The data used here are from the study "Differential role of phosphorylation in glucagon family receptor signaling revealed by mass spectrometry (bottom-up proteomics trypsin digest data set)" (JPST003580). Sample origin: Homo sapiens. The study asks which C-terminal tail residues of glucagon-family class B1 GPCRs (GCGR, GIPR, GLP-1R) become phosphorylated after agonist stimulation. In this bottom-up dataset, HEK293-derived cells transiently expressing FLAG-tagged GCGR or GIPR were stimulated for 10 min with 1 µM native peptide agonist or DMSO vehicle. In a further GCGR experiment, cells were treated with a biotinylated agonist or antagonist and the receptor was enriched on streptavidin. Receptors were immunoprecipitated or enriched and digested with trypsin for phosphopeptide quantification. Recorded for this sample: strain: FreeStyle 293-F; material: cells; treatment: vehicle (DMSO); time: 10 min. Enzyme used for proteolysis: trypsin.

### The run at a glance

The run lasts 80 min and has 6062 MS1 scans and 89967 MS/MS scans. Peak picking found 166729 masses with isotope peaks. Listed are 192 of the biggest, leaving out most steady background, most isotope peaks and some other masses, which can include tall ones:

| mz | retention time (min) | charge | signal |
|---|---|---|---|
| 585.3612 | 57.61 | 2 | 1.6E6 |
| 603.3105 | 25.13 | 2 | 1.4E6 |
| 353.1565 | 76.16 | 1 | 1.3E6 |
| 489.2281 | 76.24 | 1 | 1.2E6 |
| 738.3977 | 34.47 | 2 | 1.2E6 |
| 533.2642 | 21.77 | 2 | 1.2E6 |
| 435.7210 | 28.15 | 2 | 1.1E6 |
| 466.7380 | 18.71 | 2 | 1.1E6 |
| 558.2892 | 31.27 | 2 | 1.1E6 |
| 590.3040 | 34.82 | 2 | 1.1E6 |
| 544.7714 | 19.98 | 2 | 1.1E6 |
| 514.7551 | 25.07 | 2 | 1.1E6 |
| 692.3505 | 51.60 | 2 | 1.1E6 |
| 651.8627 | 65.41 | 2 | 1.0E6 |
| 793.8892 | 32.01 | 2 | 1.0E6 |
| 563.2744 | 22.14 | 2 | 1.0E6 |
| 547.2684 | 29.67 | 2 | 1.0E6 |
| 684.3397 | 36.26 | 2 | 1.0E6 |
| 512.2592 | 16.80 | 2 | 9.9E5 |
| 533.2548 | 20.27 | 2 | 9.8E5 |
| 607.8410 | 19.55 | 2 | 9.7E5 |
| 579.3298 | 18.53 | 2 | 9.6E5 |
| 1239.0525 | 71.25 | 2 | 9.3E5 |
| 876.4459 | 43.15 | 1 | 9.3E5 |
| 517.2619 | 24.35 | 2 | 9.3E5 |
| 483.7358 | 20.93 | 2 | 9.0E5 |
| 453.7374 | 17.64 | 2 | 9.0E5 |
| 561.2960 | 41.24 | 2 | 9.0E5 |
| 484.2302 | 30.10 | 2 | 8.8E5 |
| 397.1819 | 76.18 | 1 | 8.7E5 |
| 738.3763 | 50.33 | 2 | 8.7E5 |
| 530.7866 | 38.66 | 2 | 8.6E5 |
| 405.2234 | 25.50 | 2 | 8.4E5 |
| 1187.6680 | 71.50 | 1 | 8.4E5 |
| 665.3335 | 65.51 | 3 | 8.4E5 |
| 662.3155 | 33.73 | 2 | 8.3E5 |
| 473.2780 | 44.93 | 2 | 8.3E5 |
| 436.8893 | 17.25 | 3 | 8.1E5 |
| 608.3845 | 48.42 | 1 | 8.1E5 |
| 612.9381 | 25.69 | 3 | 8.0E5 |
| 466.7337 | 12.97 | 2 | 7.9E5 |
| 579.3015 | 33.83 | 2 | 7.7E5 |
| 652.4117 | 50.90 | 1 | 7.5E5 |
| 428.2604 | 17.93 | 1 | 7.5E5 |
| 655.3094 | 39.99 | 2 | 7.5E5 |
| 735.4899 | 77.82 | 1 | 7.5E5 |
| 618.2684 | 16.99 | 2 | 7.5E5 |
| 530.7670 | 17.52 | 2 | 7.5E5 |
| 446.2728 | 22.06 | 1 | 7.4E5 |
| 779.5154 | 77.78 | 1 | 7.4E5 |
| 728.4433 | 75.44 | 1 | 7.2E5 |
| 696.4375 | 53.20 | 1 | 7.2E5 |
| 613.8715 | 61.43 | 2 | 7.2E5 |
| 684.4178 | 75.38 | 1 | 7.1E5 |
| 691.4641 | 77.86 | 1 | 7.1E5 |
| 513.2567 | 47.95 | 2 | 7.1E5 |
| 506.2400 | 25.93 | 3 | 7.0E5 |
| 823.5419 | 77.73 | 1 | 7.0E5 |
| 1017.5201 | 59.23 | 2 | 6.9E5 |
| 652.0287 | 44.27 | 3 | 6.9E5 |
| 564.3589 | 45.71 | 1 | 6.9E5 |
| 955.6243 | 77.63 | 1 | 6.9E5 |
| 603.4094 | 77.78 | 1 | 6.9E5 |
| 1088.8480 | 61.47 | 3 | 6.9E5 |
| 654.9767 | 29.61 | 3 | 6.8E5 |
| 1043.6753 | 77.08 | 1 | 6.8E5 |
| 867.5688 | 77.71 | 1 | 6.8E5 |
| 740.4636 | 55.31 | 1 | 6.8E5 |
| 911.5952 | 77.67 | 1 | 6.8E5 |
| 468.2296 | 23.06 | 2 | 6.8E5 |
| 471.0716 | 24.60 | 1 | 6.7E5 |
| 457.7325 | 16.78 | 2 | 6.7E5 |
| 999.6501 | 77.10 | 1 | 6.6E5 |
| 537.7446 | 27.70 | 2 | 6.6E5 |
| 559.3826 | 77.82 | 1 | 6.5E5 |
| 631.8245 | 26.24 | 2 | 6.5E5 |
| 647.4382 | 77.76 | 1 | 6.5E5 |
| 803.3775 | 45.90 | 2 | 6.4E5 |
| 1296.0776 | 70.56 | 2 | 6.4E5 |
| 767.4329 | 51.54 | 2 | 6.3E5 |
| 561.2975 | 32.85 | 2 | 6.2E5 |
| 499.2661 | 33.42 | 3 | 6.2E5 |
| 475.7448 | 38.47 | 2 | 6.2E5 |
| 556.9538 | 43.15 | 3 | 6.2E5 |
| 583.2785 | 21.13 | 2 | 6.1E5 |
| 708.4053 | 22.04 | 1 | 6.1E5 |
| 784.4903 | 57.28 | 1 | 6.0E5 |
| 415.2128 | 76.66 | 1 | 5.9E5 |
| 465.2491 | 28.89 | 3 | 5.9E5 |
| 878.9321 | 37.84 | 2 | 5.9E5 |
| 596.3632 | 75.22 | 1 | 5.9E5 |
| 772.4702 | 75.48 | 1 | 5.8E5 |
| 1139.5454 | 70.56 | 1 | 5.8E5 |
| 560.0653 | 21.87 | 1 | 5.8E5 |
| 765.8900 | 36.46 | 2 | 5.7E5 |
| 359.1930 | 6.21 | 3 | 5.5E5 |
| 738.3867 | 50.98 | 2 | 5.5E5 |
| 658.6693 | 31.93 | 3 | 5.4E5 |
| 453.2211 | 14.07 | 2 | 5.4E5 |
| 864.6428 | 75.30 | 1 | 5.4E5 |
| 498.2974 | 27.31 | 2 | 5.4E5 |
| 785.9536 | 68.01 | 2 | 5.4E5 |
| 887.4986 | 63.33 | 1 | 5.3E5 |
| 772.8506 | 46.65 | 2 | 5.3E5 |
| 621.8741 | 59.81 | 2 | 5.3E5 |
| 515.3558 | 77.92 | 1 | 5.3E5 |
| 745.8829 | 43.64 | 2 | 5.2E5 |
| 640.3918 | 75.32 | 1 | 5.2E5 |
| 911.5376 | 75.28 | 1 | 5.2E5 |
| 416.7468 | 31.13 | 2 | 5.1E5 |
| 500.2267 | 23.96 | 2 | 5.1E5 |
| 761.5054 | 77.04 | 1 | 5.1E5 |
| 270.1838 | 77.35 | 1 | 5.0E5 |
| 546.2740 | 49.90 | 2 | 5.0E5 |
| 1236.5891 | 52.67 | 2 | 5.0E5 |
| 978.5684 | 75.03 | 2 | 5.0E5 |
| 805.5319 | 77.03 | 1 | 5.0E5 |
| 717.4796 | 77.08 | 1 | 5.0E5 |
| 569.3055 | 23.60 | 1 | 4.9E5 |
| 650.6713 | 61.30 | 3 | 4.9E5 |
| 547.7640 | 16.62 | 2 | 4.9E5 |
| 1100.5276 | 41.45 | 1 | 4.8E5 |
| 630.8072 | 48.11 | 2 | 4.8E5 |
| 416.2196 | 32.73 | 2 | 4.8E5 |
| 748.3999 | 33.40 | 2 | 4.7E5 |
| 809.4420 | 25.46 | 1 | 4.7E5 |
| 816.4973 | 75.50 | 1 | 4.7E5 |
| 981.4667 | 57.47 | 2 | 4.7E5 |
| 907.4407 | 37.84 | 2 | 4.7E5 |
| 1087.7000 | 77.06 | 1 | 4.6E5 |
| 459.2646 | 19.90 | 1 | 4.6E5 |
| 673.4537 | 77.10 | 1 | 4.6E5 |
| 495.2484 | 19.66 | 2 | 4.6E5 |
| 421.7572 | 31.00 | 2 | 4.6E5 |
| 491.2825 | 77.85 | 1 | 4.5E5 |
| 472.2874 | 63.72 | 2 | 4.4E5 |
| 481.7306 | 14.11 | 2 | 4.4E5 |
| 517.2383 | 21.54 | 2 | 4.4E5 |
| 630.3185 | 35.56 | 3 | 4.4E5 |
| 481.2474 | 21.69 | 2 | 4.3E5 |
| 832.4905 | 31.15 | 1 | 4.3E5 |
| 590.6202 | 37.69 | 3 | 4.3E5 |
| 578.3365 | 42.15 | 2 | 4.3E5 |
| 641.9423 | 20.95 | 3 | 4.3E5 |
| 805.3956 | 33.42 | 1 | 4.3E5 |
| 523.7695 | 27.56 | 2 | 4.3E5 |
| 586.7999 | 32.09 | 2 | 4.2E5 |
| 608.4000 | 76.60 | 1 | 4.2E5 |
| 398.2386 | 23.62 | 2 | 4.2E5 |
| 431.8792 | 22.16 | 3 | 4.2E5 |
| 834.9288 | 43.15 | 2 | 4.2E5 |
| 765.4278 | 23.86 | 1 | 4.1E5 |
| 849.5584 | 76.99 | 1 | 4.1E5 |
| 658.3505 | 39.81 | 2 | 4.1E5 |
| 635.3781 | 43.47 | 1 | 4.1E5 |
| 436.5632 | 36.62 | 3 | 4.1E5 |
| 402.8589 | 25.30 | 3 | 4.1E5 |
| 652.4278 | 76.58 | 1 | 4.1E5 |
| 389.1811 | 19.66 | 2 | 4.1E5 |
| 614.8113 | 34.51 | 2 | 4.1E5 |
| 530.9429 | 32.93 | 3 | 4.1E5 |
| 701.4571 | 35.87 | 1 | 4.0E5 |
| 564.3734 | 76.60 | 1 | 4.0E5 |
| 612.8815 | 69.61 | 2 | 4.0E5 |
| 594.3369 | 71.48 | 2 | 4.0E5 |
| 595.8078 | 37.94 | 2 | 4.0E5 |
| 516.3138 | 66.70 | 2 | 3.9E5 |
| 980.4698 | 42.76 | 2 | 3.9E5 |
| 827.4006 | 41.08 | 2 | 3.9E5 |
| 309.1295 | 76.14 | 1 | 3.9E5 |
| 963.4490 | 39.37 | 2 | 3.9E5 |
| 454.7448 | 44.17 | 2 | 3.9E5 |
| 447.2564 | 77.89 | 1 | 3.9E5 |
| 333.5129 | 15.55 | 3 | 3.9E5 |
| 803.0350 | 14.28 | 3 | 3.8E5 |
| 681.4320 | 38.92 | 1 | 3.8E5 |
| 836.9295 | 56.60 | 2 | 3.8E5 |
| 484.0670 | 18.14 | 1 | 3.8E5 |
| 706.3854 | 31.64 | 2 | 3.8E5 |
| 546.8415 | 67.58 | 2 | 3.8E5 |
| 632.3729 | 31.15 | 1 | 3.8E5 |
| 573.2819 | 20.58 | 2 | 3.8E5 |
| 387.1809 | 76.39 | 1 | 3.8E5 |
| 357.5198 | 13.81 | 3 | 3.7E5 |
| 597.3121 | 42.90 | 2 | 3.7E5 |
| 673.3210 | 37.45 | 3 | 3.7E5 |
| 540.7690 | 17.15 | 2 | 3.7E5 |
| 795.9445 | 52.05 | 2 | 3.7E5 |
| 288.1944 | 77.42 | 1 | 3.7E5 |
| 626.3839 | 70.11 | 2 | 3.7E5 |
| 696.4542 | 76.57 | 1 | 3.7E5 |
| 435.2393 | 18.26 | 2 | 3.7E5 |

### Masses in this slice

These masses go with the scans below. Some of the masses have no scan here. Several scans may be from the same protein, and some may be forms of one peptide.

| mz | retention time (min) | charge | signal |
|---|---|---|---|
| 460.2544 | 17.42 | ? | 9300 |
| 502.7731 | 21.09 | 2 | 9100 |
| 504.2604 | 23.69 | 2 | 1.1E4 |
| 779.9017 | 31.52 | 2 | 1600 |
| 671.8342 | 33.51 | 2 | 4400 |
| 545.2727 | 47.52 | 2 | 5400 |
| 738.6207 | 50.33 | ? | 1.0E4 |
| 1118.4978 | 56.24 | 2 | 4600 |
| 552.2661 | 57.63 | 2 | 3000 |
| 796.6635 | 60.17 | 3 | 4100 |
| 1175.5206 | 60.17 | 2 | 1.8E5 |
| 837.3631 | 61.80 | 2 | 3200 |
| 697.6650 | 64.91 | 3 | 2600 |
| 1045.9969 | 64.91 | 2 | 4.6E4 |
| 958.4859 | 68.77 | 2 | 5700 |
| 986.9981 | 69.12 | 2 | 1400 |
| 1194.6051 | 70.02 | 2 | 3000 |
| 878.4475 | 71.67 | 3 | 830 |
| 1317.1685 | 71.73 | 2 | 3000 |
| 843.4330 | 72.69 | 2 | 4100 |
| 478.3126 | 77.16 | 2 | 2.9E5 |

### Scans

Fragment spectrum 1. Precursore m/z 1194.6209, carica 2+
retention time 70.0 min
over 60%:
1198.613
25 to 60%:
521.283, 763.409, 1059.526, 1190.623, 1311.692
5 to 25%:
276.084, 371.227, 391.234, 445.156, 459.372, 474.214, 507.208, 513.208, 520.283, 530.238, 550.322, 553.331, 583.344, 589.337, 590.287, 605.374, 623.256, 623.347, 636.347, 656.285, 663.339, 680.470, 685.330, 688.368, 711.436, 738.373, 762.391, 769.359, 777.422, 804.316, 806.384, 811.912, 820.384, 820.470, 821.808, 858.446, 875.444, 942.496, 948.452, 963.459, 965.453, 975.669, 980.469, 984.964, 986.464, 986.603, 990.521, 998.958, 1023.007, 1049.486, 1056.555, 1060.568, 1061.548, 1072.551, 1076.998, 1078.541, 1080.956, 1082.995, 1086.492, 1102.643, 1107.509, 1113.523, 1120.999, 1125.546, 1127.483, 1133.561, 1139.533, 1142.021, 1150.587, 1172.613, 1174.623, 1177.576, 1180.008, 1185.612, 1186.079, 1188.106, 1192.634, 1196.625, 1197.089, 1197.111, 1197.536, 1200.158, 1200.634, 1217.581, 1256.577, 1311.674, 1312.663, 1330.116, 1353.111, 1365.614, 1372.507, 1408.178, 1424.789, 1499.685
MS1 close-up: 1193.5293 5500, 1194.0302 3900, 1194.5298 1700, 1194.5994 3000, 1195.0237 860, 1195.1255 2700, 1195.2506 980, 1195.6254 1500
Sequence: SLAVEYVDSLLPENPLQEPFK
Assignment confidence: 0.80
From: Methylsterol monooxygenase 1 (MSMO1, Q15800), if the peptide is right
Fragment matches: 1198.61: y10 | 1190.62: b11 | 1059.53: b10-H2O | 1311.69: y11 | 762.39: b7 | 391.23: y3 | 1185.61: precursor-H2O^2 | 1424.79: y12 | 663.34: b6 | 507.21: internal EYVD | 520.28: y4 | 371.23: b4 | 1172.61: b11-H2O

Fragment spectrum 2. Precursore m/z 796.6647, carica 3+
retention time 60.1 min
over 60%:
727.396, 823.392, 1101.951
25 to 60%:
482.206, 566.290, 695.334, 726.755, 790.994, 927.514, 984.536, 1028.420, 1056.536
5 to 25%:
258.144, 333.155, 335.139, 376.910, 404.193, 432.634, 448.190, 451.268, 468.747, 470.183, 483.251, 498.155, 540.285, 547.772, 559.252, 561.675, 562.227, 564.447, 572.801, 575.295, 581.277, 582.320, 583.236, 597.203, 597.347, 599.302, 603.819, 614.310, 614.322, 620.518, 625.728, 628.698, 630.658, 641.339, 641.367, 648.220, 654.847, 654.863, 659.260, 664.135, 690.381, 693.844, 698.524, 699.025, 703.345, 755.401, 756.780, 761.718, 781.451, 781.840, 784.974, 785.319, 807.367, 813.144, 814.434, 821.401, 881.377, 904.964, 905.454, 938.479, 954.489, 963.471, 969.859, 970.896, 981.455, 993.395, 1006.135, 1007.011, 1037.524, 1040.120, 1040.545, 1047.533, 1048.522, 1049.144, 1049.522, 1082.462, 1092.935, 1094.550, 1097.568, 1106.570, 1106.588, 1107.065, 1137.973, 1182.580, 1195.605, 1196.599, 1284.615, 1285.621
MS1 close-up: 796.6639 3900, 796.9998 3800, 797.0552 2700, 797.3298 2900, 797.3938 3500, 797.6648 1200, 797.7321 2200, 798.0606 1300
Sequence: NAFAC[+57.0215]FDEEATGTIQEDYLR and a calcium ion in place of two protons (+37.947 Da), position not fixed by the fragments
Assignment confidence: 0.90
From: Myosin regulatory light chain 12A (MYL12A, P19105) (or a close relative)
Fragment matches: 1101.95: y18^2 | 823.39: y6 | 1028.42: y17^2 | 566.29: y4 | 790.99: precursor-NH3^3 | 695.33: y5 | 333.16: b3 | 1094.55: y9 | 404.19: b4 | 451.27: y3 | 1092.94: y18-H2O^2 | 468.75: y7^2 | 1037.52: y8 | 547.77: y9^2 | 781.84: y13^2 | 1195.61: y10

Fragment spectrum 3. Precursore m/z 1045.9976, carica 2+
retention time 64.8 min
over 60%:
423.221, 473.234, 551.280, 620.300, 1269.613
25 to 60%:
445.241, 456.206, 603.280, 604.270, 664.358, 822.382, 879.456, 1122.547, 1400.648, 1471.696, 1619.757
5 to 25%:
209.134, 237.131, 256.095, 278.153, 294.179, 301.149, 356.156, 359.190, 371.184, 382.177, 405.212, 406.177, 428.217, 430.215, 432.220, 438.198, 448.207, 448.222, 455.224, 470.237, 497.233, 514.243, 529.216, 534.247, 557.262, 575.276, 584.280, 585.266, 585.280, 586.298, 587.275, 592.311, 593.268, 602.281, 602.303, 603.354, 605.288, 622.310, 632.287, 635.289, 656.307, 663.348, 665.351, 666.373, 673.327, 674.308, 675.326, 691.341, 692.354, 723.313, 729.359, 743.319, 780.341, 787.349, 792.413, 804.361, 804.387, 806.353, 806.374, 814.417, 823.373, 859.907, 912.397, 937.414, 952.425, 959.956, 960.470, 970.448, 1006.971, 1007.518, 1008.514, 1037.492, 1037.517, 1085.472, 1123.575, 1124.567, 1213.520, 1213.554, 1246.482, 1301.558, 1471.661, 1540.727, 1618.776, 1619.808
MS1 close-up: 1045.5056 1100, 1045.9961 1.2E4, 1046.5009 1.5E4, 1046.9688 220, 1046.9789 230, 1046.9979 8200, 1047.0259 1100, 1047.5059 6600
Sequence: ATSNVFAMFDQSQIQEFK
Assignment confidence: 0.99
From: Myosin regulatory light chain 12A (MYL12A, P19105) (or a close relative)
Fragment matches: 551.28: y4 | 1269.61: y10 | 423.22: y3 | 620.30: b6 | 473.23: b5 | 456.21: b5-NH3 | 1471.70: y12 | 822.38: b8 | 879.46: y7 | 1400.65: y11 | 603.28: b6-NH3 | 1122.55: y9 | 664.36: y5 | 445.24: a5 | 602.30: b6-H2O | 691.34: b7 | 592.31: a6 | 294.18: y2 | 1618.78: y13 | 952.43: b9-NH3 | 405.21: y3-H2O | 1008.51: y8 iso1 | 1007.52: y8 | 1037.49: precursor-NH3^2 | 534.25: y4-NH3 | 673.33: b7-H2O | 792.41: y6 | 301.15: internal SNV | 448.22: internal SNVF | 804.36: b8-H2O | 663.35: a7 | 356.16: b4-H2O | 959.96: y16^2 | 455.22: b5-H2O | 674.31: b7-NH3 | 1540.73: b14

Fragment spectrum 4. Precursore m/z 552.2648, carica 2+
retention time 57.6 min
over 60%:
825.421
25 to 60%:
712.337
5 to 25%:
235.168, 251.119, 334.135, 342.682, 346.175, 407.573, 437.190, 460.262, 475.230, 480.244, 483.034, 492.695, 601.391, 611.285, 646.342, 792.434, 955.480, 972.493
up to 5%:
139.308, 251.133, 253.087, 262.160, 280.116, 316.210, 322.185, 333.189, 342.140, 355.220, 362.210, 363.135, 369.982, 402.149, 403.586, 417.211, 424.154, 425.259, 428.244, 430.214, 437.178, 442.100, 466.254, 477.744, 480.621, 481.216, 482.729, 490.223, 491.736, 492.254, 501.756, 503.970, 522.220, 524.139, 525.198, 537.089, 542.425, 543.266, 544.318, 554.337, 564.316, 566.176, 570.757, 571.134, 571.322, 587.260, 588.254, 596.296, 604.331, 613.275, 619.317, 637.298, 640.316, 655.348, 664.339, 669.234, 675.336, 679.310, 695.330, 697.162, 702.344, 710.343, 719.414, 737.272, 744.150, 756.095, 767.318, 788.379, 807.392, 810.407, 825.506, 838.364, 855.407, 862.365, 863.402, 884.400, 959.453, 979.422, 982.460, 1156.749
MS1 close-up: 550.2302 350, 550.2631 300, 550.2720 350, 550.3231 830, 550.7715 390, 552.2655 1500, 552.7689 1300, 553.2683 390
Sequence: MFLTMFGEK
Assignment confidence: 0.98
From: Myosin regulatory light chain 12A (MYL12A, P19105) (or a close relative)
Fragment matches: 825.42: y7 | 712.34: y6 | 972.49: y8 | 251.12: a2 | 480.24: y4 | 611.29: y5 | 475.23: b4-H2O | 437.19: internal TMFG | 807.39: y7-H2O | 362.21: internal FLT | 543.27: precursor-H2O^2 | 477.74: y8-H2O^2

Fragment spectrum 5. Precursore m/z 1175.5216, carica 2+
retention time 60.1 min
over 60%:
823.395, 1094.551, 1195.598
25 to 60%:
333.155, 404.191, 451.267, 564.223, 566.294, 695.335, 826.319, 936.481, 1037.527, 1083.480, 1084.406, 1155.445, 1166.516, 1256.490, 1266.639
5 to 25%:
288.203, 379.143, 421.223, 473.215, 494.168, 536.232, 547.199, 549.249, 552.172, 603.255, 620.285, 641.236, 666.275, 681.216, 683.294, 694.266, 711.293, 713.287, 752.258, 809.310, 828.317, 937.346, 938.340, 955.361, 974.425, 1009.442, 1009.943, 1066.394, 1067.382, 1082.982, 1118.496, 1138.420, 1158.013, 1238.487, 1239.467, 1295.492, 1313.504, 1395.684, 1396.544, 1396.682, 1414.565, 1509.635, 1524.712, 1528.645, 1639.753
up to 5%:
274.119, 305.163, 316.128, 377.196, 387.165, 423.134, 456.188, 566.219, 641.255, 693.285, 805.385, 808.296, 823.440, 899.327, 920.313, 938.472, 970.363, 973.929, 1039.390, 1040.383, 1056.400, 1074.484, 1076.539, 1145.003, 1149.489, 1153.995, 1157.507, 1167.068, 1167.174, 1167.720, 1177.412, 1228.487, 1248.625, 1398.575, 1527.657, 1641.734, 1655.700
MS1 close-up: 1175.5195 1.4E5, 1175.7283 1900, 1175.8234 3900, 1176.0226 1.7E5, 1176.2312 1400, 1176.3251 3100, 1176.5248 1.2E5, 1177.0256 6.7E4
Relative to scan 2, the neutral mass is about 37.94 Da lighter. Recurring here: that scan's b4, y3, y4, y5, y6, y8, y9 and y10. Moved by the same mass, divided by the ion's charge: scan 2's y17^2 to 1009.44, y18^2 to 1082.98.
Sequence: NAFAC[+57.0215]FDEEATGTIQEDYLR
Assignment confidence: 0.99
From: Myosin regulatory light chain 12A (MYL12A, P19105) (or a close relative)
Fragment matches: 1094.55: y9 | 823.40: y6 | 1195.60: y10 | 695.34: y5 | 1166.52: precursor-H2O^2 | 404.19: b4 | 566.29: y4 | 1266.64: y11 | 333.16: b3 | 1083.48: y18^2 iso1 | 936.48: y7 | 1155.45: b10 | 1084.41: b9 | 1256.49: b11 | 564.22: b5 | 1037.53: y8 | 451.27: y3 | 826.32: b7 | 1082.98: y18^2 | 711.29: b6 | 1396.68: y12 iso1 | 1395.68: y12 | 955.36: b8 | 1009.94: y17^2 iso1 | 1239.47: b11-NH3 | 694.27: b6-NH3 | 1138.42: b10-NH3 | 1067.38: b9-NH3 | 1313.50: b12 | 1524.71: y13 | 1396.54: b13-H2O | 547.20: b5-NH3 | 1639.75: y14 | 938.34: b8-NH3 | 536.23: a5 | 1509.64: b14-H2O | 974.43: y16^2 iso1 | 288.20: y2 | 1238.49: b11-H2O | 1009.44: y17^2 | 1295.49: b12-H2O | 1414.57: b13 | 1118.50: y19^2 | 494.17: internal AC[+57.0215]FD | 683.29: a6 | 1066.39: b9-H2O | 937.35: b8-H2O | 379.14: internal FAC[+57.0215] | 552.17: internal C[+57.0215]FDE | 305.16: a3 | 973.93: y16^2 | 1527.66: b14 | 1248.63: y11-H2O | 316.13: b3-NH3 | 1655.70: b15 | 1228.49: a11 | 693.29: b6-H2O | 805.39: y6-H2O | 387.17: b4-NH3 | 423.13: internal C[+57.0215]FD | 1076.54: y9-H2O

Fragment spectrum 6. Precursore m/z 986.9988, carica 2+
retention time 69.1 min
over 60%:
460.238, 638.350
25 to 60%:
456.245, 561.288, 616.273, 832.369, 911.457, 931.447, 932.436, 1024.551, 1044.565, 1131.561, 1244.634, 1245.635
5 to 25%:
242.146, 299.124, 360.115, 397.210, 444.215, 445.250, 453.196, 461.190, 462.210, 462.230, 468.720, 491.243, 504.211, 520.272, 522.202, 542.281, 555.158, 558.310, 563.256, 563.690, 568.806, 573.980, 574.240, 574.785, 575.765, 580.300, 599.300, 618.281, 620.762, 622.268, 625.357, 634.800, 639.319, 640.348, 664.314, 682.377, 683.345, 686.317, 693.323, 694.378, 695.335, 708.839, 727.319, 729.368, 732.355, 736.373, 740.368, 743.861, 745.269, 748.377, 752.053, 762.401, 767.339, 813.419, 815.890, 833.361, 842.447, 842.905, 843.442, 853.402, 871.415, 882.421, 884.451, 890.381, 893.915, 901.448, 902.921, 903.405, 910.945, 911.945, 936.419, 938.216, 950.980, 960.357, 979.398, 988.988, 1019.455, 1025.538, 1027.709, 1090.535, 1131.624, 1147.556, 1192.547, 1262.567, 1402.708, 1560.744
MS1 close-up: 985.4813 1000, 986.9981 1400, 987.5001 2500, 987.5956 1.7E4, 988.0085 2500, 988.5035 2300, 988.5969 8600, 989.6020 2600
Sequence: [+57.0215]-AIVDC[+57.0215]IISIVEENPESK
Assignment confidence: 0.75
From: Coatomer subunit gamma-2 (COPG2, Q9UBF2), if the peptide is right
Fragment matches: 460.24: y4 | 911.46: b8-H2O | 1131.56: y10 | 931.45: y8 | 456.25: b4 | 1024.55: b9-H2O | 832.37: y7 | 616.27: b5 | 1245.64: y11 iso1 | 1244.63: y11 | 842.45: b7 | 729.37: b6 | 242.15: b2

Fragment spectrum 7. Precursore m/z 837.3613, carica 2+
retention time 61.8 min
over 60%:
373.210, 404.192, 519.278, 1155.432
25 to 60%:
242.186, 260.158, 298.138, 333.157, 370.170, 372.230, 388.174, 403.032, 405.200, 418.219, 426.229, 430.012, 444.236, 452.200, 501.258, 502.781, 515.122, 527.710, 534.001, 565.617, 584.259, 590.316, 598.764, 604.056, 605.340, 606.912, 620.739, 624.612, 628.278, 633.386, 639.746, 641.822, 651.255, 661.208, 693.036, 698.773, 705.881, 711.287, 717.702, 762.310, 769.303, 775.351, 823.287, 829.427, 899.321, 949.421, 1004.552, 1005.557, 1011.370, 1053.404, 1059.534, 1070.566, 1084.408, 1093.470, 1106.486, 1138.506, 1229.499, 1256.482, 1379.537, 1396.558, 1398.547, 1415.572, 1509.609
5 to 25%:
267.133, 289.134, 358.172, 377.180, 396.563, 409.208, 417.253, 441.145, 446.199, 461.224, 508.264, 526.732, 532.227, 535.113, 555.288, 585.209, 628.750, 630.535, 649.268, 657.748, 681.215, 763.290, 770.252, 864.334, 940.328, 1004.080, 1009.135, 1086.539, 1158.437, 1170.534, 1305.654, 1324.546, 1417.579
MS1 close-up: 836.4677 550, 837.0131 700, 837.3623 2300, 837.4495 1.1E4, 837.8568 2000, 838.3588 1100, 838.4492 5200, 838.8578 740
Compared with scan 5, the neutral mass is about 676.32 Da lighter. The peaks in common include that scan's b3, b4, b6, b9, b10 and b11. Shifted by that mass: scan 5's y7 to 260.16 (y2 here), y10 to 519.28 (y5 here), y11 to 590.32 (y6 here).
Sequence: NAFAC[+57.0215]FDEEATGTIQ
Assignment confidence: 0.99
From: Myosin regulatory light chain 12A (MYL12A, P19105) (or a close relative)
Fragment matches: 1155.43: b10 | 519.28: y5 | 404.19: b4 | 373.21: internal TGTI | 590.32: y6 | 260.16: y2 | 1396.56: b13-H2O | 501.26: y5-H2O | 1084.41: b9 | 711.29: b6 | 1093.47: y10-NH3 | 333.16: b3 | 1256.48: b11 | 1509.61: b14-H2O | 1324.55: y12-NH3

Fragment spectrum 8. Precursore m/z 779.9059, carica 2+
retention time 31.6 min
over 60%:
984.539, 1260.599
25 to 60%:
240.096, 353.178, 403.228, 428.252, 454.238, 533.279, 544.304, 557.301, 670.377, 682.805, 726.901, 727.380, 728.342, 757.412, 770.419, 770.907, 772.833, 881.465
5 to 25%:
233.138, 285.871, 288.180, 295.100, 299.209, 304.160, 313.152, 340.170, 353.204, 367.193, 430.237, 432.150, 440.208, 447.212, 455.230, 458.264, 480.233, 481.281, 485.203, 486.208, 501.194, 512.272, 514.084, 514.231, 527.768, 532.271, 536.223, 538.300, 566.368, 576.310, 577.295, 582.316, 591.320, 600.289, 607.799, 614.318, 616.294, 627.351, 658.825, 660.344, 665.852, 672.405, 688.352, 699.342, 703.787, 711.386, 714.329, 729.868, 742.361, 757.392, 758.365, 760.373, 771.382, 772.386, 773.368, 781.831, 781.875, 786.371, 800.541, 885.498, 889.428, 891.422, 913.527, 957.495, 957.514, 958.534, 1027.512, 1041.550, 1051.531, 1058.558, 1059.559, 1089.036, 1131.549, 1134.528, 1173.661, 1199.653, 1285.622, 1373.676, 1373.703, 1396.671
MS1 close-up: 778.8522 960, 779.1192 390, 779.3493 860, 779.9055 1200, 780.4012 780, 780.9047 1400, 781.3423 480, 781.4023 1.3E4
Sequence: [+57.0215]-KLEELELDEQQK
Assignment confidence: 0.65
Other contenders: K[+57.0215]LEELELDEQQK (prob. 0.20)
Localization is not certain.
From: Dual specificity mitogen-activated protein kinase kinase 2 (MAP2K2, P36507)
Fragment matches (best match): 1260.60: y10 | 670.38: b5 | 770.91: precursor-H2O^2 | 403.23: y3 | 428.25: b3 | 557.30: b4 | 889.43: y7 | 1131.55: y9 | 1373.68: y11 | 299.21: b2 | 760.37: y6 | 771.38: precursor-NH3^2 | 532.27: y4 | 742.36: y6-H2O | 1027.51: b8

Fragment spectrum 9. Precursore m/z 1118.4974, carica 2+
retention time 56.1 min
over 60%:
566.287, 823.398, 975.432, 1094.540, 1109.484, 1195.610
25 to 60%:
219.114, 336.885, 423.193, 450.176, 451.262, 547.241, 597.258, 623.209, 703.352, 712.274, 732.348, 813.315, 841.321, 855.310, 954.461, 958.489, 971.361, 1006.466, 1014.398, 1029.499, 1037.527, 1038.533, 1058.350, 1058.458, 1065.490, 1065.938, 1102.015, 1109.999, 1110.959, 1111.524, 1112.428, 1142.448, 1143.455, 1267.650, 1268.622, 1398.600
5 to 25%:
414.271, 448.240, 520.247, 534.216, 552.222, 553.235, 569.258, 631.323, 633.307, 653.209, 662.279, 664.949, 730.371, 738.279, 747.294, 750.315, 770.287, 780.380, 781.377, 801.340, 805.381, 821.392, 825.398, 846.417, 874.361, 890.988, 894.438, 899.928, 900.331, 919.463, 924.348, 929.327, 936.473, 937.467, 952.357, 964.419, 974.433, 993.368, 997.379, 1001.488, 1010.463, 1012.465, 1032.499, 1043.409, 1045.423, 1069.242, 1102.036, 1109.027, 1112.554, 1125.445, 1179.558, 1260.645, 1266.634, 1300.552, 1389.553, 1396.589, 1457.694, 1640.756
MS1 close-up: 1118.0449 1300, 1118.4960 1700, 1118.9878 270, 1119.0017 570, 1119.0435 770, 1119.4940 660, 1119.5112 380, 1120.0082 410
Compared with scan 5, the neutral mass is about 114.05 Da lighter. Recurring here: that scan's y3, y4, y6, y7, y8, y9, y10 and y11. Moved by the same mass: that scan's b3 to 219.11 (b2 here), b5 to 450.18 (b4 here), b6 to 597.26 (b5 here), b7 to 712.27 (b6 here), b8 to 841.32 (b7 here).
Sequence: AFAC[+57.0215]FDEEATGTIQEDYLR
Assignment confidence: 0.99
From: Myosin regulatory light chain 12A (MYL12A, P19105) (or a close relative)
Fragment matches: 1109.48: precursor-H2O^2 | 1094.54: y9 | 1195.61: y10 | 566.29: y4 | 823.40: y6 | 597.26: b5 | 1110.00: precursor-NH3^2 | 841.32: b7 | 451.26: y3 | 1038.53: y8 iso1 | 450.18: b4 | 1143.46: b10 iso1 | 1142.45: b10 | 1037.53: y8 | 712.27: b6 | 219.11: b2 | 569.26: a5 | 805.38: y6-H2O | 919.46: y7-NH3 | 1266.63: y11 | 936.47: y7 | 952.36: b8-H2O

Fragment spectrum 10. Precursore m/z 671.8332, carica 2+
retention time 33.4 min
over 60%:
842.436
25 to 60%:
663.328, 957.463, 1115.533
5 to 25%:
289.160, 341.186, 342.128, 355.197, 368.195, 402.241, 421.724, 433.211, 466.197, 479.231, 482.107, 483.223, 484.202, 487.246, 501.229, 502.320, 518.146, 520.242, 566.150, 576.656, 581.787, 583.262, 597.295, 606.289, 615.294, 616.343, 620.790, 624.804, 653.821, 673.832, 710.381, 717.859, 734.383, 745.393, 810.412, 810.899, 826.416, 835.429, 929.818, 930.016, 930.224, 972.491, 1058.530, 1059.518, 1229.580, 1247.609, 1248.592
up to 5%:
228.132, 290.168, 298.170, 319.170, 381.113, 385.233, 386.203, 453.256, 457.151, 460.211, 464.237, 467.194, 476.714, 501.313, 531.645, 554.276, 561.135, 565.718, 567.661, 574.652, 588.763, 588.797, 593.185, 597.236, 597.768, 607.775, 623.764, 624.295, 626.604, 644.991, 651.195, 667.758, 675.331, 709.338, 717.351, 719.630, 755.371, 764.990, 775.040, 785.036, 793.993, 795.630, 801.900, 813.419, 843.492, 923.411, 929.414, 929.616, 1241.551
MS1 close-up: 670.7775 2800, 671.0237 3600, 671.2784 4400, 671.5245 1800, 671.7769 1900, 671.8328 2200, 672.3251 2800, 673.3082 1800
Sequence: LNGTDPEDVIRN
Assignment confidence: 0.99
From: Myosin regulatory light chain 12A (MYL12A, P19105) (or a close relative)
Fragment matches: 842.44: y7 | 957.46: y8 | 1115.53: y10 | 663.33: precursor-NH3^2 | 745.39: y6 | 616.34: y5 | 402.24: y3 | 606.29: y11-H2O^2 | 501.23: b5 | 710.38: internal PEDVIR | 342.13: internal DPE | 421.72: y7^2 | 615.29: y11^2 | 597.30: b11-NH3^2 | 479.23: y8^2 | 1229.58: y11 | 484.20: b5-NH3 | 483.22: b5-H2O | 1058.53: y9 | 368.20: b4-H2O | 289.16: y2 | 501.31: y4 | 228.13: b2 | 386.20: b4 | 923.41: b9-H2O

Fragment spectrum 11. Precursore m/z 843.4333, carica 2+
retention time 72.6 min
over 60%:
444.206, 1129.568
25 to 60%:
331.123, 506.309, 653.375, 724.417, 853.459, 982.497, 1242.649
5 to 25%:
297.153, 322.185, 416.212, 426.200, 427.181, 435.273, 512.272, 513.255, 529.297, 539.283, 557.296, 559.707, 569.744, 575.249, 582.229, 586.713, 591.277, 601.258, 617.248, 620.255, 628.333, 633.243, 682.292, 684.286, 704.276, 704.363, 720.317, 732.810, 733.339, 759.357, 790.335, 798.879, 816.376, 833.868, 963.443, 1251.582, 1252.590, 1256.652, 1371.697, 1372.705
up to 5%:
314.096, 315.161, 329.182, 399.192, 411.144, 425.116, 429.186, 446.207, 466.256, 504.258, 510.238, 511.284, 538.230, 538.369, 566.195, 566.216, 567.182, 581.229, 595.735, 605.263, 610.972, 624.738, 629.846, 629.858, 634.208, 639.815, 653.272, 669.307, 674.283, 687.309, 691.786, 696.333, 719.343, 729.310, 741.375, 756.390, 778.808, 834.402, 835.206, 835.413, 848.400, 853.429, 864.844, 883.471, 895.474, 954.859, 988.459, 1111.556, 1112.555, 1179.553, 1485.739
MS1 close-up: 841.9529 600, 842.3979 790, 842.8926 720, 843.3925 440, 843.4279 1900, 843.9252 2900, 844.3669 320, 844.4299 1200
Sequence: ISNELFEEAFAIFR
Assignment confidence: 0.99
From: Clathrin heavy chain 1 (CLTC, Q00610)
Fragment matches: 1129.57: y9 | 444.21: b4 | 982.50: y8 | 653.38: y5 | 853.46: y7 | 1242.65: y10 | 506.31: y4 | 724.42: y6 | 331.12: internal SNE | 416.21: a4 | 557.30: b5 | 427.18: b4-NH3 | 426.20: b4-H2O | 704.36: b6 | 529.30: a5 | 297.15: b3-H2O | 1372.71: y11 iso1 | 435.27: y3 | 539.28: b5-H2O | 816.38: b7-NH3 | 322.19: y2 | 1371.70: y11 | 1252.59: b11 iso1 | 1251.58: b11 | 1485.74: y12 | 1112.56: y9-NH3 | 315.16: b3 | 1111.56: y9-H2O

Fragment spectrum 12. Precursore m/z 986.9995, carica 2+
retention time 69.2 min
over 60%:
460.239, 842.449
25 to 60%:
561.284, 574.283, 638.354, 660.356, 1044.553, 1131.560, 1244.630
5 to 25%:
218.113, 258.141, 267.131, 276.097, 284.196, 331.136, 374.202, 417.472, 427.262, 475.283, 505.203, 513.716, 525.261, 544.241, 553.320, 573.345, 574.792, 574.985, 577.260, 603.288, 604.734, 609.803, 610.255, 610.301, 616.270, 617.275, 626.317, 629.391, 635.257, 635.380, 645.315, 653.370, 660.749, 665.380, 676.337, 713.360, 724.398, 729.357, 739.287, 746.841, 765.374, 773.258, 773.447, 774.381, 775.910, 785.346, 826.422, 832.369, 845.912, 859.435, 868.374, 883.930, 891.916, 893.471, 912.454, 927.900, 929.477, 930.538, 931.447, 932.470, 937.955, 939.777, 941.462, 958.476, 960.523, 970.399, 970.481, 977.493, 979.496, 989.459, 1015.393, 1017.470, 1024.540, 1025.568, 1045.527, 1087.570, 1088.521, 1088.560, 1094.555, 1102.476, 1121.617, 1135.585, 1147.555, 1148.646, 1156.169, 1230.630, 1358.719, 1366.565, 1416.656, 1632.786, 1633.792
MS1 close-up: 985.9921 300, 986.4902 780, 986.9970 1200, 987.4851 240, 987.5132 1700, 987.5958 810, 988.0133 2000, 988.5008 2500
Sequence: [+57.0215]-AIVDC[+57.0215]IISIVEENPESK
Assignment confidence: 0.65
Other contenders: AIVD[+57.0215]C[+57.0215]IISIVEENPESK (prob. 0.05)
Localization is not certain.
From: Coatomer subunit gamma-2 (COPG2, Q9UBF2), if the peptide is right
Fragment matches (best match): 460.24: y4 | 842.45: b7 | 1131.56: y10 | 1244.63: y11 | 574.28: y5 | 832.37: y7 | 729.36: b6 | 929.48: b8 | 1024.54: b9-H2O | 616.27: b5 | 931.45: y8 | 1632.79: y14

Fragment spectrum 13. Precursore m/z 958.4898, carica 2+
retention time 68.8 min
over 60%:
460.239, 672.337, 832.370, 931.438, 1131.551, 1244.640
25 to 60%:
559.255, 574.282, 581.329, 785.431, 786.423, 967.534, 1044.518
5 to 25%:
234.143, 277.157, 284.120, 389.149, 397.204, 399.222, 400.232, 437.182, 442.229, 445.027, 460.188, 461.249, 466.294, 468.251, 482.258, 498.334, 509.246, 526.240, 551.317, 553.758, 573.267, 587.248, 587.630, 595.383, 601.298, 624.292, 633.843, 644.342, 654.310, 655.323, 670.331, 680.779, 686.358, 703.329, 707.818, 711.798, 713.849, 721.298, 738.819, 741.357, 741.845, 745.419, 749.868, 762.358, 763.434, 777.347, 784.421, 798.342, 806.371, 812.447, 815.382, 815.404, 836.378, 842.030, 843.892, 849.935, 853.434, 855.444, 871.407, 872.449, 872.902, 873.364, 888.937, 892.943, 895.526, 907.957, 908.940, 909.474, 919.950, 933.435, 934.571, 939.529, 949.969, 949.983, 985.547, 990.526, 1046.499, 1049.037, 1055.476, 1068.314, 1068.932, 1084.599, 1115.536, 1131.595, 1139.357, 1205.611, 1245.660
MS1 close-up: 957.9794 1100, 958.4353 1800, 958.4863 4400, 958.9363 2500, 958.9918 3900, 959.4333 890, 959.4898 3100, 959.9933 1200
Sequence: AIVDC[+57.0215]IISIVEENPESK
Assignment confidence: 0.99
From: Coatomer subunit gamma-2 (COPG2, Q9UBF2)
Fragment matches: 1131.55: y10 | 931.44: y8 | 460.24: y4 | 832.37: y7 | 1244.64: y11 | 672.34: b6 | 1044.52: y9 | 785.43: b7 | 574.28: y5 | 559.26: b5 | 967.53: b9-H2O | 703.33: y6 | 872.45: b8 | 442.23: y4-H2O | 399.22: b4 | 389.15: internal DC[+57.0215]I | 985.55: b9 | 1084.60: b10 | 644.34: a6 | 234.14: y2 | 949.97: precursor-NH3^2

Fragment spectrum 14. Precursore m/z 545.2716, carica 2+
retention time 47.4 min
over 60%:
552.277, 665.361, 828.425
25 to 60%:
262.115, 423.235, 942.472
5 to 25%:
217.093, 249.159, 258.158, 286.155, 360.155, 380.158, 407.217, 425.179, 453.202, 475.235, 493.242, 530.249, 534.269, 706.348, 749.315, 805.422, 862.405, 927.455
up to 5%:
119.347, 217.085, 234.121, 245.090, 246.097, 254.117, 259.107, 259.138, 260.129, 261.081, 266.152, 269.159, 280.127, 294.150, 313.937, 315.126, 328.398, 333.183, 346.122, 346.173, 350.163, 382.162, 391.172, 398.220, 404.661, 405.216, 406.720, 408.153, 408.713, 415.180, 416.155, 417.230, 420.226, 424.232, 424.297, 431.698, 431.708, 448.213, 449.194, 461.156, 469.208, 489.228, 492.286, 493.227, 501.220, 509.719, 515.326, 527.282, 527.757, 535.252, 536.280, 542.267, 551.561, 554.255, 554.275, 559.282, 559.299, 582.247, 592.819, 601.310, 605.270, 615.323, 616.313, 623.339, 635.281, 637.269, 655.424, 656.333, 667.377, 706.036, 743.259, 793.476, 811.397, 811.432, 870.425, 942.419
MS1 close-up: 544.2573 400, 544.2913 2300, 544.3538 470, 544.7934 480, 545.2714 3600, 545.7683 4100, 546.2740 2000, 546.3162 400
Sequence: FNYIEFTR
Assignment confidence: 0.99
From: Myosin regulatory light chain 12A (MYL12A, P19105) (or a close relative)
Fragment matches: 665.36: y5 | 552.28: y4 | 828.43: y6 | 423.24: y3 | 942.47: y7 | 262.12: b2 | 534.27: y4-H2O | 425.18: b3 | 258.16: y2-H2O | 245.09: b2-NH3 | 811.40: y6-NH3 | 535.25: y4-NH3 | 333.18: y5^2 | 408.15: b3-NH3 | 259.14: y2-NH3 | 234.12: a2

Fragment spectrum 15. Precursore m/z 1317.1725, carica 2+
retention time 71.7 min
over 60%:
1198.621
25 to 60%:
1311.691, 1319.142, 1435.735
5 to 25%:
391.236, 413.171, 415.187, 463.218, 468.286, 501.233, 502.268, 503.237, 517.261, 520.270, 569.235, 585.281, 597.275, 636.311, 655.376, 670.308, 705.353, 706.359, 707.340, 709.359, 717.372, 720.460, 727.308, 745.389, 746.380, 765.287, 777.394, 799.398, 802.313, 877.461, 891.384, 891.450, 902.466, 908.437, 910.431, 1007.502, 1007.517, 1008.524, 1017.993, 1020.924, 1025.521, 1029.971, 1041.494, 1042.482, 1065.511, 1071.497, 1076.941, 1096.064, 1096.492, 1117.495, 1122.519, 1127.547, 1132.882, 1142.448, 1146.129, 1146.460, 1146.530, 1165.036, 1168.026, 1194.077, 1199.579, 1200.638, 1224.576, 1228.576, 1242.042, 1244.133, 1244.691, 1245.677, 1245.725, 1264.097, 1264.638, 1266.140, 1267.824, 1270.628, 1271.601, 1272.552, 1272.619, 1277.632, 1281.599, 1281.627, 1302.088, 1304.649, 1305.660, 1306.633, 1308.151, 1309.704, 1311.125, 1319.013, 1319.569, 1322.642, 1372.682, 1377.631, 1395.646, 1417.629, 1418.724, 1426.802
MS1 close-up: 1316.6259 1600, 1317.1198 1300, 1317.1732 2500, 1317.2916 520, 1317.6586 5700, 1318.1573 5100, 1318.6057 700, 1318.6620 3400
Sequence: SSASLAVEYVDSLLPENPLQEPFK
Assignment confidence: 0.90
From: Methylsterol monooxygenase 1 (MSMO1, Q15800)
Fragment matches: 1198.62: y10 | 1435.74: b14 | 1311.69: y11 | 517.26: b6 | 391.24: y3 | 1122.52: b11 | 520.27: y4 | 463.22: internal AVEY | 1264.64: y23-H2O^2 | 1007.50: b10 | 1308.15: precursor-H2O^2 | 1304.65: b13-H2O | 502.27: y4-H2O | 1322.64: b13 | 908.44: b9

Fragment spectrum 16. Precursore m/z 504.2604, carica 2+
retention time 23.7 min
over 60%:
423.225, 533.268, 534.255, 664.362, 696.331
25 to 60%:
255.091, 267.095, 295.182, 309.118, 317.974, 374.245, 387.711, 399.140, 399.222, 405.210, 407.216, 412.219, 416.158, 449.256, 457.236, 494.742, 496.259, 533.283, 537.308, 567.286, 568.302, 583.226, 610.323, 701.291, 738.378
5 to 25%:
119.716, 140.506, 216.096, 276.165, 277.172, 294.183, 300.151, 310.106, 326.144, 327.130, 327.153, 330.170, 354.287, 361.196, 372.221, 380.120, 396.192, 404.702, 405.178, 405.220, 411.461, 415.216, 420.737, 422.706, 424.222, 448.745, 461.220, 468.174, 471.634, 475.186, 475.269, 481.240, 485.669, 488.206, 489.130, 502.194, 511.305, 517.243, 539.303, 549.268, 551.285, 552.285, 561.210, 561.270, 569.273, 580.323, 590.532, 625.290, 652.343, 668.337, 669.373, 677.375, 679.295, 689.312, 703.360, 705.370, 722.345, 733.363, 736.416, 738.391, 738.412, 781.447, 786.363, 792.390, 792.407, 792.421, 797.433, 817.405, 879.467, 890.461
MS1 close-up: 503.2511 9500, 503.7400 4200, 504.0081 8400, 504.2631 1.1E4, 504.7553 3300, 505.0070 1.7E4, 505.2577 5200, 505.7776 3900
Relative to scan 3, the neutral mass is about 1083.47 Da lighter. The peaks in common include scan 3's y2, y3, y4, y5, y6 and y7.
Sequence: QSQIQEFK
Assignment confidence: 0.99
From: Myosin regulatory light chain 12A (MYL12A, P19105) (or a close relative)
Fragment matches: 664.36: y5 | 534.26: y4-NH3 | 423.23: y3 | 696.33: b6-H2O | 533.27: y4-H2O | 457.24: b4 | 387.71: y6-H2O^2 | 405.21: y3-H2O | 567.29: b5-H2O | 327.13: b3-NH3 | 792.42: y6 | 879.47: y7 | 405.18: internal QEF | 216.10: b2 | 326.14: b3-H2O | 551.29: y4 | 294.18: y2

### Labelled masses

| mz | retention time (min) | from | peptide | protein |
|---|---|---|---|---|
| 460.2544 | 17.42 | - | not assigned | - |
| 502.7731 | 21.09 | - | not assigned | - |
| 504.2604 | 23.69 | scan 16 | QSQIQEFK | MYL12A (or a close relative) |
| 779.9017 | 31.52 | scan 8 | [+57.0215]-KLEELELDEQQK (site uncertain) | MAP2K2 |
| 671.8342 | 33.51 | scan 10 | LNGTDPEDVIRN | MYL12A (or a close relative) |
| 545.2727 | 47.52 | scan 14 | FNYIEFTR | MYL12A (or a close relative) |
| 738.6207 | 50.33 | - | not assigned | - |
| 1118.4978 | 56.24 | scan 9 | AFAC[+57.0215]FDEEATGTIQEDYLR | MYL12A (or a close relative) |
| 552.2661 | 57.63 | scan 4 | MFLTMFGEK | MYL12A (or a close relative) |
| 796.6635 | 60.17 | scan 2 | NAFAC[+57.0215]FDEEATGTIQEDYLR + a calcium ion in place of two protons (+37.947 Da) (site open) | MYL12A (or a close relative) |
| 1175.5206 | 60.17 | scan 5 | NAFAC[+57.0215]FDEEATGTIQEDYLR | MYL12A (or a close relative) |
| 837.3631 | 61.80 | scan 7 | NAFAC[+57.0215]FDEEATGTIQ | MYL12A (or a close relative) |
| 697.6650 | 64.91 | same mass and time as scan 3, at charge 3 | ATSNVFAMFDQSQIQEFK | MYL12A (or a close relative) |
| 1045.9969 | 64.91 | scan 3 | ATSNVFAMFDQSQIQEFK | MYL12A (or a close relative) |
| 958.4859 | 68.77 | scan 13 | AIVDC[+57.0215]IISIVEENPESK | COPG2 |
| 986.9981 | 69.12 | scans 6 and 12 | [+57.0215]-AIVDC[+57.0215]IISIVEENPESK (uncertain) | COPG2, if the peptide is right |
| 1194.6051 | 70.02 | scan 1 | SLAVEYVDSLLPENPLQEPFK (uncertain) | MSMO1, if the peptide is right |
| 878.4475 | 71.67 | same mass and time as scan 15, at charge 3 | SSASLAVEYVDSLLPENPLQEPFK | MSMO1 |
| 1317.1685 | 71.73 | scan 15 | SSASLAVEYVDSLLPENPLQEPFK | MSMO1 |
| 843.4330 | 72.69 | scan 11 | ISNELFEEAFAIFR | CLTC |
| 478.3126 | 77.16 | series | likely an ethoxylated polymer, in a series with steps of C2H4O | - |

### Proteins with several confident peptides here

- Scans 2, 3, 4, 5, 7, 9, 10, 14 and 16: 8 peptides of Myosin regulatory light chain 12A (MYL12A, P19105). These scans cover residues 17-34, 84-123 and 153-160 of its 171 residues. Each could also come from a close relative.